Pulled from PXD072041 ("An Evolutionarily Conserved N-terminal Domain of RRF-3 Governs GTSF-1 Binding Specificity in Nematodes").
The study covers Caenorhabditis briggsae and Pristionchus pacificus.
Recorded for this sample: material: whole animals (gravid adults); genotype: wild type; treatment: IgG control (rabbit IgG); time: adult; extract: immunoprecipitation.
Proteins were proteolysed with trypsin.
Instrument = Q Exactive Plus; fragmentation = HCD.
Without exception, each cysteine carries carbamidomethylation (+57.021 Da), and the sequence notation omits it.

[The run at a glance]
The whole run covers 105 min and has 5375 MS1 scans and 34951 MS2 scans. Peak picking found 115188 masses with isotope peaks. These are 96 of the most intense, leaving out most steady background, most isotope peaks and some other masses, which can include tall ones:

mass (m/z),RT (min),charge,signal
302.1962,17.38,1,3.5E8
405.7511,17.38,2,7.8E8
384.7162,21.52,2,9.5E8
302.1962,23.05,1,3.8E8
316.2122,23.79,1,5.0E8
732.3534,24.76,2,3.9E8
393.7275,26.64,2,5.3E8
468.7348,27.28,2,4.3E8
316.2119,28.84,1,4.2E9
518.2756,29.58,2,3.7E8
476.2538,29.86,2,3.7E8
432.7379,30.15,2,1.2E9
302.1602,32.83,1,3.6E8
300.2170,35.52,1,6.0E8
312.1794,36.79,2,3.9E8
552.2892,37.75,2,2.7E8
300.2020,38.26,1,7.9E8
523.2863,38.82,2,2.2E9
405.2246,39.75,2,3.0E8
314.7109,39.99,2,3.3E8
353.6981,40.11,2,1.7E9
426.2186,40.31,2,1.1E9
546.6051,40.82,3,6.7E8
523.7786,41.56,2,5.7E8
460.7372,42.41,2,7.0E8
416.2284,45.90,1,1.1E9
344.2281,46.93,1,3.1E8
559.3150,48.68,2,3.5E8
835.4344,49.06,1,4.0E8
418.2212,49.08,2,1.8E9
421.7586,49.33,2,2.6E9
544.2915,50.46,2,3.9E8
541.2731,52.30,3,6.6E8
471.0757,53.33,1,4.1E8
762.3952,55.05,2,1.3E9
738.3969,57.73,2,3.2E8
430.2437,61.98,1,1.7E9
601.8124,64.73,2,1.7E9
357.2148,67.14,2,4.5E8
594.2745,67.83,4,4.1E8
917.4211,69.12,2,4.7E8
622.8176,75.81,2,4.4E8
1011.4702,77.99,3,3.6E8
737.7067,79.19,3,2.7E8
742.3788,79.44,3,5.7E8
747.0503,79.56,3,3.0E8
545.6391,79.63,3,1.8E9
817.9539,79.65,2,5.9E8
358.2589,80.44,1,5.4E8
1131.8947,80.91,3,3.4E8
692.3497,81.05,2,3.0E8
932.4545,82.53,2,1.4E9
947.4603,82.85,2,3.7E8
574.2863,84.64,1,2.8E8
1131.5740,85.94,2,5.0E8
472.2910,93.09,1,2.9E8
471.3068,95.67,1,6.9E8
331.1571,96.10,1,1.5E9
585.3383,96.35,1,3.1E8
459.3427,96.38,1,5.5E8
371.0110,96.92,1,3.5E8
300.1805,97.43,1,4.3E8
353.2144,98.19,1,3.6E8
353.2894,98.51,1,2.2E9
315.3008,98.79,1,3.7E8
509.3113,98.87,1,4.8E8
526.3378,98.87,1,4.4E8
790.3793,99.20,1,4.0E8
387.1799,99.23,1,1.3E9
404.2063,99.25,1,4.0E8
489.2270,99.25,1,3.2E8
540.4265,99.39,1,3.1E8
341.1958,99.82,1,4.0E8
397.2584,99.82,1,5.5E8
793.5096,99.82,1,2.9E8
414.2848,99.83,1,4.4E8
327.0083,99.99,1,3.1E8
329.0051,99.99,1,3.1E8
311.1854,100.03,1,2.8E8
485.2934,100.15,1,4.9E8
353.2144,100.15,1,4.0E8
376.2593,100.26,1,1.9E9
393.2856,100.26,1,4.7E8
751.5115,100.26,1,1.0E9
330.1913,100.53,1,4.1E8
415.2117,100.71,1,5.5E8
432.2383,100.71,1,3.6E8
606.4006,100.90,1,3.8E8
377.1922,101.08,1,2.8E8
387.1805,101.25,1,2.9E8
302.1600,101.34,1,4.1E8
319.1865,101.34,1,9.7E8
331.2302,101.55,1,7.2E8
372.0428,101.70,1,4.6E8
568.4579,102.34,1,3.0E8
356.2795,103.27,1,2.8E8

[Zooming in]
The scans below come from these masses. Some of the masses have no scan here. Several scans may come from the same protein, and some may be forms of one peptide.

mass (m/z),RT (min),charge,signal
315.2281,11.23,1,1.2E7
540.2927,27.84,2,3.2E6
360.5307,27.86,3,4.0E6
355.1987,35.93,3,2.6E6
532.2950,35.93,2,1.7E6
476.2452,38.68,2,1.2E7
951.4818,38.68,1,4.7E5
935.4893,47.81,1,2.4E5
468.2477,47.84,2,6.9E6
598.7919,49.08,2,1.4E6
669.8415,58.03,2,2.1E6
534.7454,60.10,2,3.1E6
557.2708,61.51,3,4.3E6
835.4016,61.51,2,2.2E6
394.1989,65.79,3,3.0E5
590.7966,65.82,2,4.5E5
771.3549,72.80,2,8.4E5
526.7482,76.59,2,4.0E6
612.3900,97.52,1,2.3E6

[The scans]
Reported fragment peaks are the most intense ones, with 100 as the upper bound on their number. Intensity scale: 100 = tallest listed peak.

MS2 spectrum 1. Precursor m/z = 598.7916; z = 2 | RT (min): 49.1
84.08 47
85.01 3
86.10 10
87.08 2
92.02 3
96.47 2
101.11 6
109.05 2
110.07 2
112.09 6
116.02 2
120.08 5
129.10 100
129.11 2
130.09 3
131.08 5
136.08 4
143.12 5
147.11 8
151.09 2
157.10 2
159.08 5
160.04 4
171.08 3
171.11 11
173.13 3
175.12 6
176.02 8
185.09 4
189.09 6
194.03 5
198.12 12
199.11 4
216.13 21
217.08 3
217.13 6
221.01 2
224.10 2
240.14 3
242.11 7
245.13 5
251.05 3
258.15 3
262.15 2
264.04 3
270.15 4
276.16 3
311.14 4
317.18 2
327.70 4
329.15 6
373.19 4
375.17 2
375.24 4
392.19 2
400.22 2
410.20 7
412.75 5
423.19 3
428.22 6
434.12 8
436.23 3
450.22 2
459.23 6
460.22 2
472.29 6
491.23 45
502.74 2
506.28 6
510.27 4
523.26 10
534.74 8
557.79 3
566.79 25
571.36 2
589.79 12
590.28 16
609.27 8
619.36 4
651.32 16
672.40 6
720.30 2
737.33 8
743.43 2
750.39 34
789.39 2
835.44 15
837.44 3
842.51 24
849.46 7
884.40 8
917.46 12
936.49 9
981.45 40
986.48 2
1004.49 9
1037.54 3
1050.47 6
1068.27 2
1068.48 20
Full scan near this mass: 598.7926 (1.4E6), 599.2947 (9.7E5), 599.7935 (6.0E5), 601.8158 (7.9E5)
Annotation:
147.11  y1 +K
276.16  y2 +E
423.19  y3 +M(+15.99)
609.27  y4 +W
737.33  y5 +Q
884.40  y6 +F
981.45  y7 +P
491.23  y7++
1068.48  y8 +S
534.74  y8++
216.13  b2 +KS
1050.47  b8
129.10  y1-H2O
130.09  y1-NH3
258.15  y2-H2O
720.30  y5-NH3
917.46  y7-CH4SO
459.23  y7-CH4SO++
1004.49  y8-CH4SO
502.74  y8-CH4SO++
198.12  b2-H2O
199.11  b2-NH3
101.11  a1
566.79  prec-CH4SO++
589.79  prec-H2O++
590.28  prec-NH3++
373.19  int. PFQ
460.22  int. SPFQ
84.08  K-NH3 immonium
120.08  F immonium
Matches:
#1 KSPFQWM(+15.99)EK - 0.99
Source protein: Uncharacterized protein (WBGene00277695, A0A2A6BJQ7, Pristionchus pacificus)

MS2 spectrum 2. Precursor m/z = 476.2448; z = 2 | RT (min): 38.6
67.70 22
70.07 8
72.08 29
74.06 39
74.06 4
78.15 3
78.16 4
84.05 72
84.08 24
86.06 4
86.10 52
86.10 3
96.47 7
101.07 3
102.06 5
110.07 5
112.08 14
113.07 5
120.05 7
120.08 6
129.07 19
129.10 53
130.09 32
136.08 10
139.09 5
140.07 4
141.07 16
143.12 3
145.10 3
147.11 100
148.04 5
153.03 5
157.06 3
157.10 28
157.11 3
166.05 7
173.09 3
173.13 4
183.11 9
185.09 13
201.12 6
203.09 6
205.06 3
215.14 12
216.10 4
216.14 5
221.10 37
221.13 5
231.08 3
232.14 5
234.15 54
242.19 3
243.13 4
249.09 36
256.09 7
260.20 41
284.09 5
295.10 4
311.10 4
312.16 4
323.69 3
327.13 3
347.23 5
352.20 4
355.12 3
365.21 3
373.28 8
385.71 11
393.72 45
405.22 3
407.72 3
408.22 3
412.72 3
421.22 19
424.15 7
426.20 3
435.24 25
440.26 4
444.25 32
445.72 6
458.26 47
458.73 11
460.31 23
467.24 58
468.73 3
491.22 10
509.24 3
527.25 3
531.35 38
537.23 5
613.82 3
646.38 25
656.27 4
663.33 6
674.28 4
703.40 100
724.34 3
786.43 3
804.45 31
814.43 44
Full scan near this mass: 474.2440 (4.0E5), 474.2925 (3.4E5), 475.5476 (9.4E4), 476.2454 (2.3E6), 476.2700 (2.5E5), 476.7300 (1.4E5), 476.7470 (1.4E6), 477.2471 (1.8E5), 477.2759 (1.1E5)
Annotation:
147.11  y1 +K
260.20  y2 +L
373.28  y3 +L
460.31  y4 +S
531.35  y5 +A
646.38  y6 +D
323.69  y6++
703.40  y7 +G
352.20  y7++
804.45  y8 +T
249.09  b2 +M(+15.99)T
129.10  y1-H2O
130.09  y1-NH3
242.19  y2-H2O
786.43  y8-H2O
393.72  y8-H2O++
185.09  b2-CH4SO
231.08  b2-H2O
674.28  b7-H2O
120.05  a1
221.10  a2
444.25  prec-CH4SO++
467.24  prec-H2O++
173.13  int. SL-CO
183.11  int. SL-H2O
201.12  int. SL
74.06  T immonium
84.08  K-NH3 immonium
86.10  L/I immonium
Matches:
#1 M(+15.99)TGDASLLK - 0.99
Source protein: Uncharacterized protein (WBGene00277695, A0A2A6BJQ7, Pristionchus pacificus)

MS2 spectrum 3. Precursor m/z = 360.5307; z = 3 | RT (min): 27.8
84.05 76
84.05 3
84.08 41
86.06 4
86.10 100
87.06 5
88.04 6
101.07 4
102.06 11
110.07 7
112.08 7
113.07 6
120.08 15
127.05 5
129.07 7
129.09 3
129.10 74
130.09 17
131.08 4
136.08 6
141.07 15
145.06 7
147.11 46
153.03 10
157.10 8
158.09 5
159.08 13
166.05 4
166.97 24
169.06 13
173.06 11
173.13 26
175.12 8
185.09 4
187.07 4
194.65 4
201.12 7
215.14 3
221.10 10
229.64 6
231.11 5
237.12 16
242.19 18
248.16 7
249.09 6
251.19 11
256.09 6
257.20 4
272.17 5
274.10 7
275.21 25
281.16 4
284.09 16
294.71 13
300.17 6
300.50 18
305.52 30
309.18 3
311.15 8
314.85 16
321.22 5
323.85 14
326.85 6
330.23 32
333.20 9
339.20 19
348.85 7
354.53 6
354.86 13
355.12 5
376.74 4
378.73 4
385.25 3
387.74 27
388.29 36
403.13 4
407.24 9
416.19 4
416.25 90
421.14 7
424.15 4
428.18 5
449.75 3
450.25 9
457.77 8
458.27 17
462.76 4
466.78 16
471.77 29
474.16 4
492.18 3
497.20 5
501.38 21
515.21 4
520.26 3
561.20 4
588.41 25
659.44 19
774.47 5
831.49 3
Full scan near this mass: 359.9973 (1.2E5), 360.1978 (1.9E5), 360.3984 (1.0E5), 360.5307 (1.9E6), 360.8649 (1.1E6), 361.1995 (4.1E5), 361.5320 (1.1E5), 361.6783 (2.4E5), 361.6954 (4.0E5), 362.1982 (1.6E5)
Compared with scan 2, this peptide measures about 128.10 Da heavier. Recurring here: scan 2's b2 and y1. Shifted by that mass: scan 2's y2 to 388.29 (y3 here), y3 to 501.38 (y4 here), y4 to 588.41 (y5 here), y5 to 659.44 (y6 here), y6 to 774.47 (y7 here).
Annotation:
147.11  y1 +K
275.21  y2 +K
388.29  y3 +L
194.65  y3++
501.38  y4 +L
251.19  y4++
588.41  y5 +S
294.71  y5++
659.44  y6 +A
330.23  y6++
774.47  y7 +D
387.74  y7++
831.49  y8 +G
416.25  y8++
466.78  y9++ +T
249.09  b2 +M(+15.99)T
421.14  b4 +GD
492.18  b5 +A
129.10  y1-H2O
130.09  y1-NH3
257.20  y2-H2O
321.22  y6-H2O++
378.73  y7-H2O++
407.24  y8-H2O++
457.77  y9-H2O++
185.09  b2-CH4SO
403.13  b4-H2O
428.18  b5-CH4SO
474.16  b5-H2O
515.21  b6-CH4SO
561.20  b6-H2O
221.10  a2
339.20  prec-CH4SO+++
354.53  prec-H2O+++
354.86  prec-NH3+++
131.08  int. TG-CO
141.07  int. TG-H2O
145.06  int. GD-CO
159.08  int. TG
173.06  int. GD
173.13  int. SL-CO
187.07  int. DA
201.12  int. SL
242.19  int. LK
256.09  int. TGD-H2O
274.10  int. TGD
84.08  K-NH3 immonium
86.10  L/I immonium
88.04  D immonium
Matches:
#1 M(+15.99)TGDASLLKK - 0.99
Source protein: Uncharacterized protein (WBGene00277695, A0A2A6BJQ7, Pristionchus pacificus)

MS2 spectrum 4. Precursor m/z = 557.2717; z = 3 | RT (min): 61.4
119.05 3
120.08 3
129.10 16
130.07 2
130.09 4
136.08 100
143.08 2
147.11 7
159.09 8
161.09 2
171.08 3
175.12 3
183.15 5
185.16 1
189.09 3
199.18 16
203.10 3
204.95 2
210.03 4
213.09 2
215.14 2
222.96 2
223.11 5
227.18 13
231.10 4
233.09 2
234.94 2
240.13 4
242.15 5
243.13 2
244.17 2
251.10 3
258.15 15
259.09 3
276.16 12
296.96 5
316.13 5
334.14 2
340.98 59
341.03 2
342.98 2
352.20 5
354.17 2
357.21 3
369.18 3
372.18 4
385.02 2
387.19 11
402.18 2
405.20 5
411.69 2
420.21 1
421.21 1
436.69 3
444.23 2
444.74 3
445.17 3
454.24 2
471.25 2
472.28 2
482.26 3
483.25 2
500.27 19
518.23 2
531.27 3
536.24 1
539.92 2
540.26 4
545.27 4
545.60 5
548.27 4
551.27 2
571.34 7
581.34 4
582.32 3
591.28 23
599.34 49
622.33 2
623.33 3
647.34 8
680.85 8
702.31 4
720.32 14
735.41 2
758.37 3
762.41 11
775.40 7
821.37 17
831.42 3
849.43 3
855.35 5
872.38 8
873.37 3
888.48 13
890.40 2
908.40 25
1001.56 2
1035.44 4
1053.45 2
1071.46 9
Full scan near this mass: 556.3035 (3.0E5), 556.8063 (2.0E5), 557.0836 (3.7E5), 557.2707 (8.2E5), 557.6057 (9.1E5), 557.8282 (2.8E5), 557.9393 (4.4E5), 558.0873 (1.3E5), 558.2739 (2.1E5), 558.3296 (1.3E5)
Annotation:
147.11  y1 +K
276.16  y2 +E
405.20  y3 +E
203.10  y3++
591.28  y4 +W
720.32  y5 +E
821.37  y6 +T
908.40  y7 +S
1071.46  y8 +Y
536.24  y8++
258.15  b2 +KE
387.19  b3 +E
500.27  b4 +L
599.34  b5 +V
762.41  b6 +Y
849.43  b7 +S
129.10  y1-H2O
130.09  y1-NH3
702.31  y5-H2O
402.18  y6-H2O++
890.40  y7-H2O
1053.45  y8-H2O
240.13  b2-H2O
369.18  b3-H2O
482.26  b4-H2O
483.25  b4-NH3
582.32  b5-NH3
831.42  b7-H2O
531.27  b9-H2O++
472.28  a4
571.34  a5
551.27  prec-H2O+++
161.09  int. ST-CO
171.08  int. ST-H2O
189.09  int. ST
213.09  int. TE-H2O
215.14  int. EL-CO
223.11  int. YS-CO
231.10  int. TE
233.09  int. YS-H2O
243.13  int. EL
251.10  int. YS
259.09  int. EE
316.13  int. EW
354.17  int. EEL-H2O
372.18  int. EEL
445.17  int. EWE
471.25  int. EELV
136.08  Y immonium
159.09  W immonium
Matches:
#1 KEELVYSTEWEEK - 0.99
Source protein: Uncharacterized protein (WBGene00277695, A0A2A6BJQ7, Pristionchus pacificus)

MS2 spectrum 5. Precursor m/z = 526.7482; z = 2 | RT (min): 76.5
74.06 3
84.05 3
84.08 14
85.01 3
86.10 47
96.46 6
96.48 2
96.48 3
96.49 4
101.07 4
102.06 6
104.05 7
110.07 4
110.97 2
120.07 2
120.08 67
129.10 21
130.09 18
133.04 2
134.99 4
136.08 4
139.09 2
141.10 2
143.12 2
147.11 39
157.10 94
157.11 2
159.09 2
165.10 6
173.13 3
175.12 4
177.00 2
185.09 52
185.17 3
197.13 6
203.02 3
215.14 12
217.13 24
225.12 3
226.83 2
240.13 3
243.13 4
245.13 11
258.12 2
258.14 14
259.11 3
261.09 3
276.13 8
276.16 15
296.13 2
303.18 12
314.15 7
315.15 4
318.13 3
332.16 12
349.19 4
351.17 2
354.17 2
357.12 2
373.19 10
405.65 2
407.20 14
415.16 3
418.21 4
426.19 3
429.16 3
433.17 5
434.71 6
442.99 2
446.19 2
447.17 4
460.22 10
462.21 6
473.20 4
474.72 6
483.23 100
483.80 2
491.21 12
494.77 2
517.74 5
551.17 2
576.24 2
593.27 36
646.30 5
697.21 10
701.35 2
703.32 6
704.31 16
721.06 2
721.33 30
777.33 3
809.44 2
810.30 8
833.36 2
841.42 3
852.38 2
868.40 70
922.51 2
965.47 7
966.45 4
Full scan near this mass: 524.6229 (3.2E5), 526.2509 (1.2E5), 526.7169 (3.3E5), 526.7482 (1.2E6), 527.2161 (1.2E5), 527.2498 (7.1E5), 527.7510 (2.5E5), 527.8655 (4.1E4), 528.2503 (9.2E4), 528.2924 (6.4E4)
Annotation:
147.11  y1 +K
276.16  y2 +E
407.20  y3 +M
593.27  y4 +W
721.33  y5 +Q
868.40  y6 +F
434.71  y6++
483.23  y7++ +P
185.09  b2 +SP
332.16  b3 +F
460.22  b4 +Q
646.30  b5 +W
129.10  y1-H2O
130.09  y1-NH3
258.14  y2-H2O
703.32  y5-H2O
704.31  y5-NH3
426.19  y6-NH3++
474.72  y7-NH3++
314.15  b3-H2O
157.10  a2
517.74  prec-H2O++
217.13  int. PF-CO
245.13  int. PF
261.09  int. ME
276.13  int. FQ
315.15  int. QW
318.13  int. WM
373.19  int. PFQ
447.17  int. WME
462.21  int. FQW
84.05  E-H2O immonium
84.08  K-NH3 immonium
101.07  Q immonium
102.06  E immonium
104.05  M immonium
120.08  F immonium
159.09  W immonium
Matches:
#1 SPFQWMEK - 0.99
Source protein: Uncharacterized protein (WBGene00277695, A0A2A6BJQ7, Pristionchus pacificus)

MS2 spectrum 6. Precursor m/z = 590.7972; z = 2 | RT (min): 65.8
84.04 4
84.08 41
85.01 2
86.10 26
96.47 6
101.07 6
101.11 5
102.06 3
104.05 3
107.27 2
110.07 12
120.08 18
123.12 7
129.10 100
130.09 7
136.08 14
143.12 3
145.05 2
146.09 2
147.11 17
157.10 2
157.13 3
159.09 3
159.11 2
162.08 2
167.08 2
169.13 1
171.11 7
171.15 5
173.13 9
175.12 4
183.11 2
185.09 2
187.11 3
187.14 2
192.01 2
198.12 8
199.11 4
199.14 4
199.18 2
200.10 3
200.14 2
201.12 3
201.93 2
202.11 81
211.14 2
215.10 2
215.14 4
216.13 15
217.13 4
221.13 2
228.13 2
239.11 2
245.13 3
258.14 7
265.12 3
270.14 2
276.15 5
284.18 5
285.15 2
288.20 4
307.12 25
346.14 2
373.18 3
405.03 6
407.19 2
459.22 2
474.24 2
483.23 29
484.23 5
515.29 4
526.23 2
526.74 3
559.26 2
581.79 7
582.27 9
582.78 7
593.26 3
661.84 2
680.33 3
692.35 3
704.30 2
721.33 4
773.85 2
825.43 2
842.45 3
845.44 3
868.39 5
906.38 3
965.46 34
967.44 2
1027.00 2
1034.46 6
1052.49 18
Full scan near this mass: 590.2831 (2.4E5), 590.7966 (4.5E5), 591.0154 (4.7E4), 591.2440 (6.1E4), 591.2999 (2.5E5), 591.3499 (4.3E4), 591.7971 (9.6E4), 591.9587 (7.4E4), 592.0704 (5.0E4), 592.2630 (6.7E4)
Relative to scan 1, this peptide measures about 15.99 Da lighter. The peaks in common include that scan's b2, y1 and y2. Moved by the same mass, divided by the ion's charge: scan 1's y3 to 407.19, y5 to 721.33, y7 to 965.46, y7++ to 483.23, y8 to 1052.49.
Annotation:
147.11  y1 +K
276.15  y2 +E
407.19  y3 +M
593.26  y4 +W
721.33  y5 +Q
868.39  y6 +F
965.46  y7 +P
483.23  y7++
1052.49  y8 +S
526.74  y8++
216.13  b2 +KS
1034.46  b8
129.10  y1-H2O
130.09  y1-NH3
258.14  y2-H2O
704.30  y5-NH3
198.12  b2-H2O
199.11  b2-NH3
101.11  a1
581.79  prec-H2O++
582.27  prec-NH3++
373.18  int. PFQ
559.26  int. PFQW
84.04  E-H2O immonium
84.08  K-NH3 immonium
101.07  Q immonium
102.06  E immonium
104.05  M immonium
120.08  F immonium
159.09  W immonium
Matches:
#1 KSPFQWMEK - 0.99
Source protein: Uncharacterized protein (WBGene00277695, A0A2A6BJQ7, Pristionchus pacificus)

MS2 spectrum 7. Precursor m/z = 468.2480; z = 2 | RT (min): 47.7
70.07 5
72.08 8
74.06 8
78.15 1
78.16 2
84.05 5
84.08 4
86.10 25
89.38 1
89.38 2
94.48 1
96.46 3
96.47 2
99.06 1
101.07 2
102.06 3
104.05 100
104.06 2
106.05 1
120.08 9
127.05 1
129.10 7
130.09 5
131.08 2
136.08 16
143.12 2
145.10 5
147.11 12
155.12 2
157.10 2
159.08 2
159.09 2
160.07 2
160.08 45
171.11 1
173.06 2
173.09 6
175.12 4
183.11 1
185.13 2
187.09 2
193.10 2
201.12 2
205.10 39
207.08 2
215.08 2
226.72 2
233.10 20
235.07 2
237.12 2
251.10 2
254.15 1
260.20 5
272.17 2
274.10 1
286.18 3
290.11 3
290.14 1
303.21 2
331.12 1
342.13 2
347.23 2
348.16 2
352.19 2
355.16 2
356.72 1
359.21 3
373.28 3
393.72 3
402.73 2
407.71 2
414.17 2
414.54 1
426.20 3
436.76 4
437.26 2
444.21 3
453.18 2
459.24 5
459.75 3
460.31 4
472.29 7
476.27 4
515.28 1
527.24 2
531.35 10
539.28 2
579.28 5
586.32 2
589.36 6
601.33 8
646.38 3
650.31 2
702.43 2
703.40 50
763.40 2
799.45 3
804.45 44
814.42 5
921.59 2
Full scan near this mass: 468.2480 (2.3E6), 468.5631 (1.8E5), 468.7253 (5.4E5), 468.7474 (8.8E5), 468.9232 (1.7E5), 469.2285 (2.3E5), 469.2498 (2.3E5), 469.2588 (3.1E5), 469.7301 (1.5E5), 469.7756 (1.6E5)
Relative to scan 2, the neutral mass is about 15.99 Da lighter. The peaks in common include that scan's y1, y2, y3, y4, y5, y6, y7 and y8. Moved by the same mass: scan 2's b2 to 233.10.
Annotation:
147.11  y1 +K
260.20  y2 +L
373.28  y3 +L
460.31  y4 +S
531.35  y5 +A
646.38  y6 +D
703.40  y7 +G
804.45  y8 +T
402.73  y8++
233.10  b2 +MT
290.11  b3 +G
129.10  y1-H2O
130.09  y1-NH3
393.72  y8-H2O++
215.08  b2-H2O
205.10  a2
459.24  prec-H2O++
131.08  int. TG-CO
159.08  int. TG
173.06  int. GD
183.11  int. SL-H2O
201.12  int. SL
274.10  int. TGD
331.12  int. GDAS
74.06  T immonium
84.08  K-NH3 immonium
86.10  L/I immonium
104.05  M immonium
Matches:
#1 MTGDASLLK - 0.99
Source protein: Uncharacterized protein (WBGene00277695, A0A2A6BJQ7, Pristionchus pacificus)

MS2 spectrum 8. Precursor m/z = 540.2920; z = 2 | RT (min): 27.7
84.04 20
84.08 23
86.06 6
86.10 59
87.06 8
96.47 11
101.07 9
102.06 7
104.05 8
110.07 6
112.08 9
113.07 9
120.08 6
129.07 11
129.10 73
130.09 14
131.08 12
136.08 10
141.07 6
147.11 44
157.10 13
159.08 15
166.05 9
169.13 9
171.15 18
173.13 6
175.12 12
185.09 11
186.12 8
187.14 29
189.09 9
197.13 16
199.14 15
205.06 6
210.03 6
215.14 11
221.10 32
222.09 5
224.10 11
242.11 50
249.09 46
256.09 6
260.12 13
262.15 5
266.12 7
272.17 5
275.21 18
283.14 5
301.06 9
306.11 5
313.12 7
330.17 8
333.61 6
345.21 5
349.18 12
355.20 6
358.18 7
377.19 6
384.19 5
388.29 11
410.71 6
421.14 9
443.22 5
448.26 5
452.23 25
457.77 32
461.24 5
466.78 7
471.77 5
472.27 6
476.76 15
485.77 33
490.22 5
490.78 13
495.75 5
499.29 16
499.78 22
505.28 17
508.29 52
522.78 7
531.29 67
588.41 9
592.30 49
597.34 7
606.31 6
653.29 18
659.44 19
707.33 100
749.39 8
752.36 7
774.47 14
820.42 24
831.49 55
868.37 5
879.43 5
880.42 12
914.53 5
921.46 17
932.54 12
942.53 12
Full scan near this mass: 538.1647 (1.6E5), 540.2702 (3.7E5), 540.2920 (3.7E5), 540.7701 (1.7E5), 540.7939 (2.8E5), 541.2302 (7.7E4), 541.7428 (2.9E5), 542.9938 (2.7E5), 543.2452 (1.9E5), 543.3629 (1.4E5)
Same neutral mass as scan 3, at another charge and at about the same time. Shared peaks include scan 3's y1, y2, y3, y5, y6, y7, y8 and y9++.
Annotation:
147.11  y1 +K
275.21  y2 +K
388.29  y3 +L
588.41  y5 +SL
659.44  y6 +A
774.47  y7 +D
831.49  y8 +G
932.54  y9 +T
466.78  y9++
249.09  b2 +M(+15.99)T
306.11  b3 +G
421.14  b4 +D
129.10  y1-H2O
130.09  y1-NH3
914.53  y9-H2O
457.77  y9-H2O++
185.09  b2-CH4SO
242.11  b3-CH4SO
221.10  a2
508.29  prec-CH4SO++
531.29  prec-H2O++
84.08  K-NH3 immonium
86.10  L/I immonium
104.05  M immonium
Matches:
#1 M(+15.99)TGDASLLKK - 0.99
Source protein: Uncharacterized protein (WBGene00277695, A0A2A6BJQ7, Pristionchus pacificus)

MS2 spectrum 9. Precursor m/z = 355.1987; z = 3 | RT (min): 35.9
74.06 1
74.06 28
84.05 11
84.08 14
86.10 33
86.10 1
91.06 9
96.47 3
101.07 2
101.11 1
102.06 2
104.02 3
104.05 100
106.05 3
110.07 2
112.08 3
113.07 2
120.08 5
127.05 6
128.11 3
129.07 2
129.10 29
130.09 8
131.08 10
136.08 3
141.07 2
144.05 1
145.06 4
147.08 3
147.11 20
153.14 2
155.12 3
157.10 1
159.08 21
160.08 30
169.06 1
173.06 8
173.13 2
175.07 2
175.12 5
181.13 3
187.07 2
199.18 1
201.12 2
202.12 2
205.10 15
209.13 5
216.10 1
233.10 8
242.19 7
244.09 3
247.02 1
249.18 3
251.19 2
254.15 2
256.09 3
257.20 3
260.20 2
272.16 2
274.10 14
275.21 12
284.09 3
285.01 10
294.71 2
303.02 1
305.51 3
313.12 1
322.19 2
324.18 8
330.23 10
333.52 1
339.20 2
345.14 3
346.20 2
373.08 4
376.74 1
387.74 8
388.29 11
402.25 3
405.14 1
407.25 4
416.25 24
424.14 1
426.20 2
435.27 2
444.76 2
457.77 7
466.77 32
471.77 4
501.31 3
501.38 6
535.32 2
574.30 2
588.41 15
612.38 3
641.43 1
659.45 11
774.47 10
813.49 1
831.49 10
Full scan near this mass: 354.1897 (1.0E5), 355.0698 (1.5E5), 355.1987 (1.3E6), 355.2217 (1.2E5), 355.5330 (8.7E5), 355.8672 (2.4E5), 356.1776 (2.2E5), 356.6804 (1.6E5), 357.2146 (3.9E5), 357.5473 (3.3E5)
Against scan 8, the neutral mass is about 16.00 Da lighter. The peaks in common include that scan's y1, y2, y3, y5, y6, y7, y8 and y9++. Shifted by that mass: that scan's b2 to 233.10, b4 to 405.14.
Annotation:
147.11  y1 +K
74.06  y1++
275.21  y2 +K
388.29  y3 +L
501.38  y4 +L
251.19  y4++
588.41  y5 +S
294.71  y5++
659.45  y6 +A
330.23  y6++
774.47  y7 +D
387.74  y7++
831.49  y8 +G
416.25  y8++
466.77  y9++ +T
233.10  b2 +MT
405.14  b4 +GD
129.10  y1-H2O
130.09  y1-NH3
257.20  y2-H2O
641.43  y6-H2O
813.49  y8-H2O
407.25  y8-H2O++
457.77  y9-H2O++
205.10  a2
131.08  int. TG-CO
141.07  int. TG-H2O
145.06  int. GD-CO
159.08  int. TG
173.06  int. GD
173.13  int. SL-CO
187.07  int. DA
201.12  int. SL
242.19  int. LK
244.09  int. GDA
254.15  int. ASL-H2O
256.09  int. TGD-H2O
272.16  int. ASL
274.10  int. TGD
84.08  K-NH3 immonium
86.10  L/I immonium
101.11  K immonium
104.05  M immonium
Matches:
#1 MTGDASLLKK - 0.99
Source protein: Uncharacterized protein (WBGene00277695, A0A2A6BJQ7, Pristionchus pacificus)

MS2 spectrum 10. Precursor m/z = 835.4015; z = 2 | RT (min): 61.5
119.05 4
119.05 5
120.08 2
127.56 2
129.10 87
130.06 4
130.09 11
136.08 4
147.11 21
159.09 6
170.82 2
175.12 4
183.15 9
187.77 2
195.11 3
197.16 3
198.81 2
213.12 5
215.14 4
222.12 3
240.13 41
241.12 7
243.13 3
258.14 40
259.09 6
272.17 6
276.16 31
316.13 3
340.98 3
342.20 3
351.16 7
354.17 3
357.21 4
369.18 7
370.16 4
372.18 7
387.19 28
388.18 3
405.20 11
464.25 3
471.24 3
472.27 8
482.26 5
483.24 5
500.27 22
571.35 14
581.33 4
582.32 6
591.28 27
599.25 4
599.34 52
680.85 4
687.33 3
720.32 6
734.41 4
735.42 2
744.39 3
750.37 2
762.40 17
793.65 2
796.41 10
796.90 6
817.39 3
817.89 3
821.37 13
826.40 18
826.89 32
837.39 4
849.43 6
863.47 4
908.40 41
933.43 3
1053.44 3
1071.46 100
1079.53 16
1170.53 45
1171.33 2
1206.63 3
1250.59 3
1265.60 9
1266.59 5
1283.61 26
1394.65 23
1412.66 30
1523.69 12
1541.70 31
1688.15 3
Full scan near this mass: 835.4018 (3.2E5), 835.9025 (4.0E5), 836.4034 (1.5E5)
The same neutral mass as scan 4, at another charge and at about the same time. Recurring here: that scan's y1, y2, y3, y4, y5, y6, y7 and y8.
Annotation:
147.11  y1 +K
276.16  y2 +E
405.20  y3 +E
591.28  y4 +W
720.32  y5 +E
821.37  y6 +T
908.40  y7 +S
1071.46  y8 +Y
1170.53  y9 +V
1283.61  y10 +L
1412.66  y11 +E
1541.70  y12 +E
258.14  b2 +KE
387.19  b3 +E
500.27  b4 +L
599.34  b5 +V
762.40  b6 +Y
849.43  b7 +S
1079.53  b9 +TE
1265.60  b10 +W
1394.65  b11 +E
1523.69  b12 +E
129.10  y1-H2O
130.09  y1-NH3
1266.59  y10-NH3
240.13  b2-H2O
241.12  b2-NH3
369.18  b3-H2O
370.16  b3-NH3
482.26  b4-H2O
483.24  b4-NH3
581.33  b5-H2O
744.39  b6-H2O
472.27  a4
571.35  a5
734.41  a6
826.40  prec-H2O++
826.89  prec-NH3++
215.14  int. EL-CO
243.13  int. EL
259.09  int. EE
316.13  int. EW
342.20  int. ELV
354.17  int. EEL-H2O
372.18  int. EEL
471.24  int. EELV
136.08  Y immonium
159.09  W immonium
Matches:
#1 KEELVYSTEWEEK - 0.99
Source protein: Uncharacterized protein (WBGene00277695, A0A2A6BJQ7, Pristionchus pacificus)

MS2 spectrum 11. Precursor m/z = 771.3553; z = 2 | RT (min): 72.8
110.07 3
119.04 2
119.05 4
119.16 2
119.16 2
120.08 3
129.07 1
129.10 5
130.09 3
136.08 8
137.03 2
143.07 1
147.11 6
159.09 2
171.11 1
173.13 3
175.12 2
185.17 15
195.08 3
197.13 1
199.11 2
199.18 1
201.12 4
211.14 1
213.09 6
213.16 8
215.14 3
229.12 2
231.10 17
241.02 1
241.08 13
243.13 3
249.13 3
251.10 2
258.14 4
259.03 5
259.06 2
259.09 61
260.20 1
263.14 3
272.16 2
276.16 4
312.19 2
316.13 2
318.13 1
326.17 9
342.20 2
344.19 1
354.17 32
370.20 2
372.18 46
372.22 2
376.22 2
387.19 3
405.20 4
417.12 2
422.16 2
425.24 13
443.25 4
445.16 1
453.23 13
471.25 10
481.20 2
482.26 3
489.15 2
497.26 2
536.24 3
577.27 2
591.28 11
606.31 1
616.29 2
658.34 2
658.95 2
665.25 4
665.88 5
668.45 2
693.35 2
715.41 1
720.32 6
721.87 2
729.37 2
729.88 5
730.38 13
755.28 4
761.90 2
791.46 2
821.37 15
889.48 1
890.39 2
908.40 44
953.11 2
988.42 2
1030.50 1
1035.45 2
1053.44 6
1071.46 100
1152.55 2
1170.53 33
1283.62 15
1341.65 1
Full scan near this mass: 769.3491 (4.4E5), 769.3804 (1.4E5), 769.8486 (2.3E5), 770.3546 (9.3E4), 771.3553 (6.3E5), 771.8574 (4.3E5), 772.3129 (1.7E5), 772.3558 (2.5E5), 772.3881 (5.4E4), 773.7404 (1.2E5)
Compared with scan 10, this peptide measures about 128.09 Da lighter. Recurring here: that scan's y3, y4, y5, y6, y7, y8, y9 and y10. Moved by the same mass: that scan's b3 to 259.09 (b2 here), b4 to 372.18 (b3 here), b5 to 471.25 (b4 here).
Annotation:
147.11  y1 +K
276.16  y2 +E
405.20  y3 +E
591.28  y4 +W
720.32  y5 +E
821.37  y6 +T
908.40  y7 +S
1071.46  y8 +Y
536.24  y8++
1170.53  y9 +V
1283.62  y10 +L
259.09  b2 +EE
372.18  b3 +L
471.25  b4 +V
129.10  y1-H2O
130.09  y1-NH3
258.14  y2-H2O
387.19  y3-H2O
890.39  y7-H2O
241.08  b2-H2O
354.17  b3-H2O
453.23  b4-H2O
231.10  a2
344.19  a3
443.25  a4
185.17  int. LV-CO
213.16  int. LV
215.14  int. EL-CO
243.13  int. EL
251.10  int. YS
263.14  int. VY
316.13  int. EW
318.13  int. STE
342.20  int. ELV
376.22  int. LVY
481.20  int. YSTE
136.08  Y immonium
159.09  W immonium
Matches:
#1 EELVYSTEWEEK - 0.99
Source protein: Uncharacterized protein (WBGene00277695, A0A2A6BJQ7, Pristionchus pacificus)

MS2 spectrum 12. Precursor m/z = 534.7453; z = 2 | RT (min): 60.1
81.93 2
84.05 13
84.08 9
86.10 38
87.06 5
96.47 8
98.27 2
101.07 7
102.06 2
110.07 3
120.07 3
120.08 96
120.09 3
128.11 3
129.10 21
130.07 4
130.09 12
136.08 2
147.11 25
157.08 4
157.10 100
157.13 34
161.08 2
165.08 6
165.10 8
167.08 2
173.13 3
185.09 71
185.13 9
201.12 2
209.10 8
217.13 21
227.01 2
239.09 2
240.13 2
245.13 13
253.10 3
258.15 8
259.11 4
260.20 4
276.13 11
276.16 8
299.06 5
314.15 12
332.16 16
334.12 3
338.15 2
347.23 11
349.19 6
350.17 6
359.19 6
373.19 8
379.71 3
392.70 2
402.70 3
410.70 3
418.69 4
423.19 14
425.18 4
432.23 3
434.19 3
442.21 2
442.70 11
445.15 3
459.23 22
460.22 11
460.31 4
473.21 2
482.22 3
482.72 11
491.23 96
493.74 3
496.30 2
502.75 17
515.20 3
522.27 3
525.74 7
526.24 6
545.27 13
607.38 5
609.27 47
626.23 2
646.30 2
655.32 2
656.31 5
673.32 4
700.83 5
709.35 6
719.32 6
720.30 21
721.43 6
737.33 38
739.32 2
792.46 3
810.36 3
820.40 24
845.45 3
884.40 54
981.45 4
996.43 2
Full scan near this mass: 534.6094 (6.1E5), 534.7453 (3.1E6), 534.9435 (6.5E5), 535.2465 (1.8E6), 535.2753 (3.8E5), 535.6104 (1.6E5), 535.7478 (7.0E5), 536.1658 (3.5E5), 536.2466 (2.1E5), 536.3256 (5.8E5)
Relative to scan 5, the neutral mass is about 15.99 Da heavier. Shared peaks include that scan's b2, b3, b4, b5, y1 and y2. Shifted by that mass, divided by the ion's charge: scan 5's y3 to 423.19, y4 to 609.27, y5 to 737.33, y6 to 884.40, y6++ to 442.70.
Annotation:
147.11  y1 +K
276.16  y2 +E
423.19  y3 +M(+15.99)
609.27  y4 +W
737.33  y5 +Q
884.40  y6 +F
442.70  y6++
981.45  y7 +P
491.23  y7++
185.09  b2 +SP
332.16  b3 +F
460.22  b4 +Q
646.30  b5 +W
129.10  y1-H2O
130.09  y1-NH3
258.15  y2-H2O
359.19  y3-CH4SO
545.27  y4-CH4SO
719.32  y5-H2O
720.30  y5-NH3
820.40  y6-CH4SO
410.70  y6-CH4SO++
434.19  y6-NH3++
459.23  y7-CH4SO++
482.22  y7-H2O++
482.72  y7-NH3++
167.08  b2-H2O
314.15  b3-H2O
442.21  b4-H2O
157.10  a2
502.75  prec-CH4SO++
525.74  prec-H2O++
526.24  prec-NH3++
217.13  int. PF-CO
245.13  int. PF
334.12  int. WM(+15.99)
373.19  int. PFQ
84.05  E-H2O immonium
84.08  K-NH3 immonium
101.07  Q immonium
102.06  E immonium
120.08  F immonium
Matches:
#1 SPFQWM(+15.99)EK - 0.99
Source protein: Uncharacterized protein (WBGene00277695, A0A2A6BJQ7, Pristionchus pacificus)

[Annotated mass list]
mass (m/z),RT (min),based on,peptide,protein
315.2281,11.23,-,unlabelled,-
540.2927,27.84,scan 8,M(+15.99)TGDASLLKK,Uncharacterized protein (A0A2A6BJQ7)
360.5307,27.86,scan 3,M(+15.99)TGDASLLKK,Uncharacterized protein (A0A2A6BJQ7)
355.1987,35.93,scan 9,MTGDASLLKK,Uncharacterized protein (A0A2A6BJQ7)
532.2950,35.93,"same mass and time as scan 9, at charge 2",MTGDASLLKK,Uncharacterized protein (A0A2A6BJQ7)
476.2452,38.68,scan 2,M(+15.99)TGDASLLK,Uncharacterized protein (A0A2A6BJQ7)
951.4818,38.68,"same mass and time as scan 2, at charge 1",M(+15.99)TGDASLLK,Uncharacterized protein (A0A2A6BJQ7)
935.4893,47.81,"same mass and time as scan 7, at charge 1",MTGDASLLK,Uncharacterized protein (A0A2A6BJQ7)
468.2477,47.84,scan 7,MTGDASLLK,Uncharacterized protein (A0A2A6BJQ7)
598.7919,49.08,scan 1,KSPFQWM(+15.99)EK,Uncharacterized protein (A0A2A6BJQ7)
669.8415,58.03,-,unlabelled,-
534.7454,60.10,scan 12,SPFQWM(+15.99)EK,Uncharacterized protein (A0A2A6BJQ7)
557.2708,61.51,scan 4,KEELVYSTEWEEK,Uncharacterized protein (A0A2A6BJQ7)
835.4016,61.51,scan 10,KEELVYSTEWEEK,Uncharacterized protein (A0A2A6BJQ7)
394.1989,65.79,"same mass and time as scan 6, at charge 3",KSPFQWMEK,Uncharacterized protein (A0A2A6BJQ7)
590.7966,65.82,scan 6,KSPFQWMEK,Uncharacterized protein (A0A2A6BJQ7)
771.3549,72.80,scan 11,EELVYSTEWEEK,Uncharacterized protein (A0A2A6BJQ7)
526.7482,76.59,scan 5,SPFQWMEK,Uncharacterized protein (A0A2A6BJQ7)
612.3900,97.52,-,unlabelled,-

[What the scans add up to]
- Scans 1, 2, 3, 4, 5, 6, 7, 8, 9, 10, 11 and 12: 6 peptides of Uncharacterized protein (WBGene00277695, A0A2A6BJQ7, Pristionchus pacificus). These scans cover residues 318-330 and 336-353 of its 1660 residues.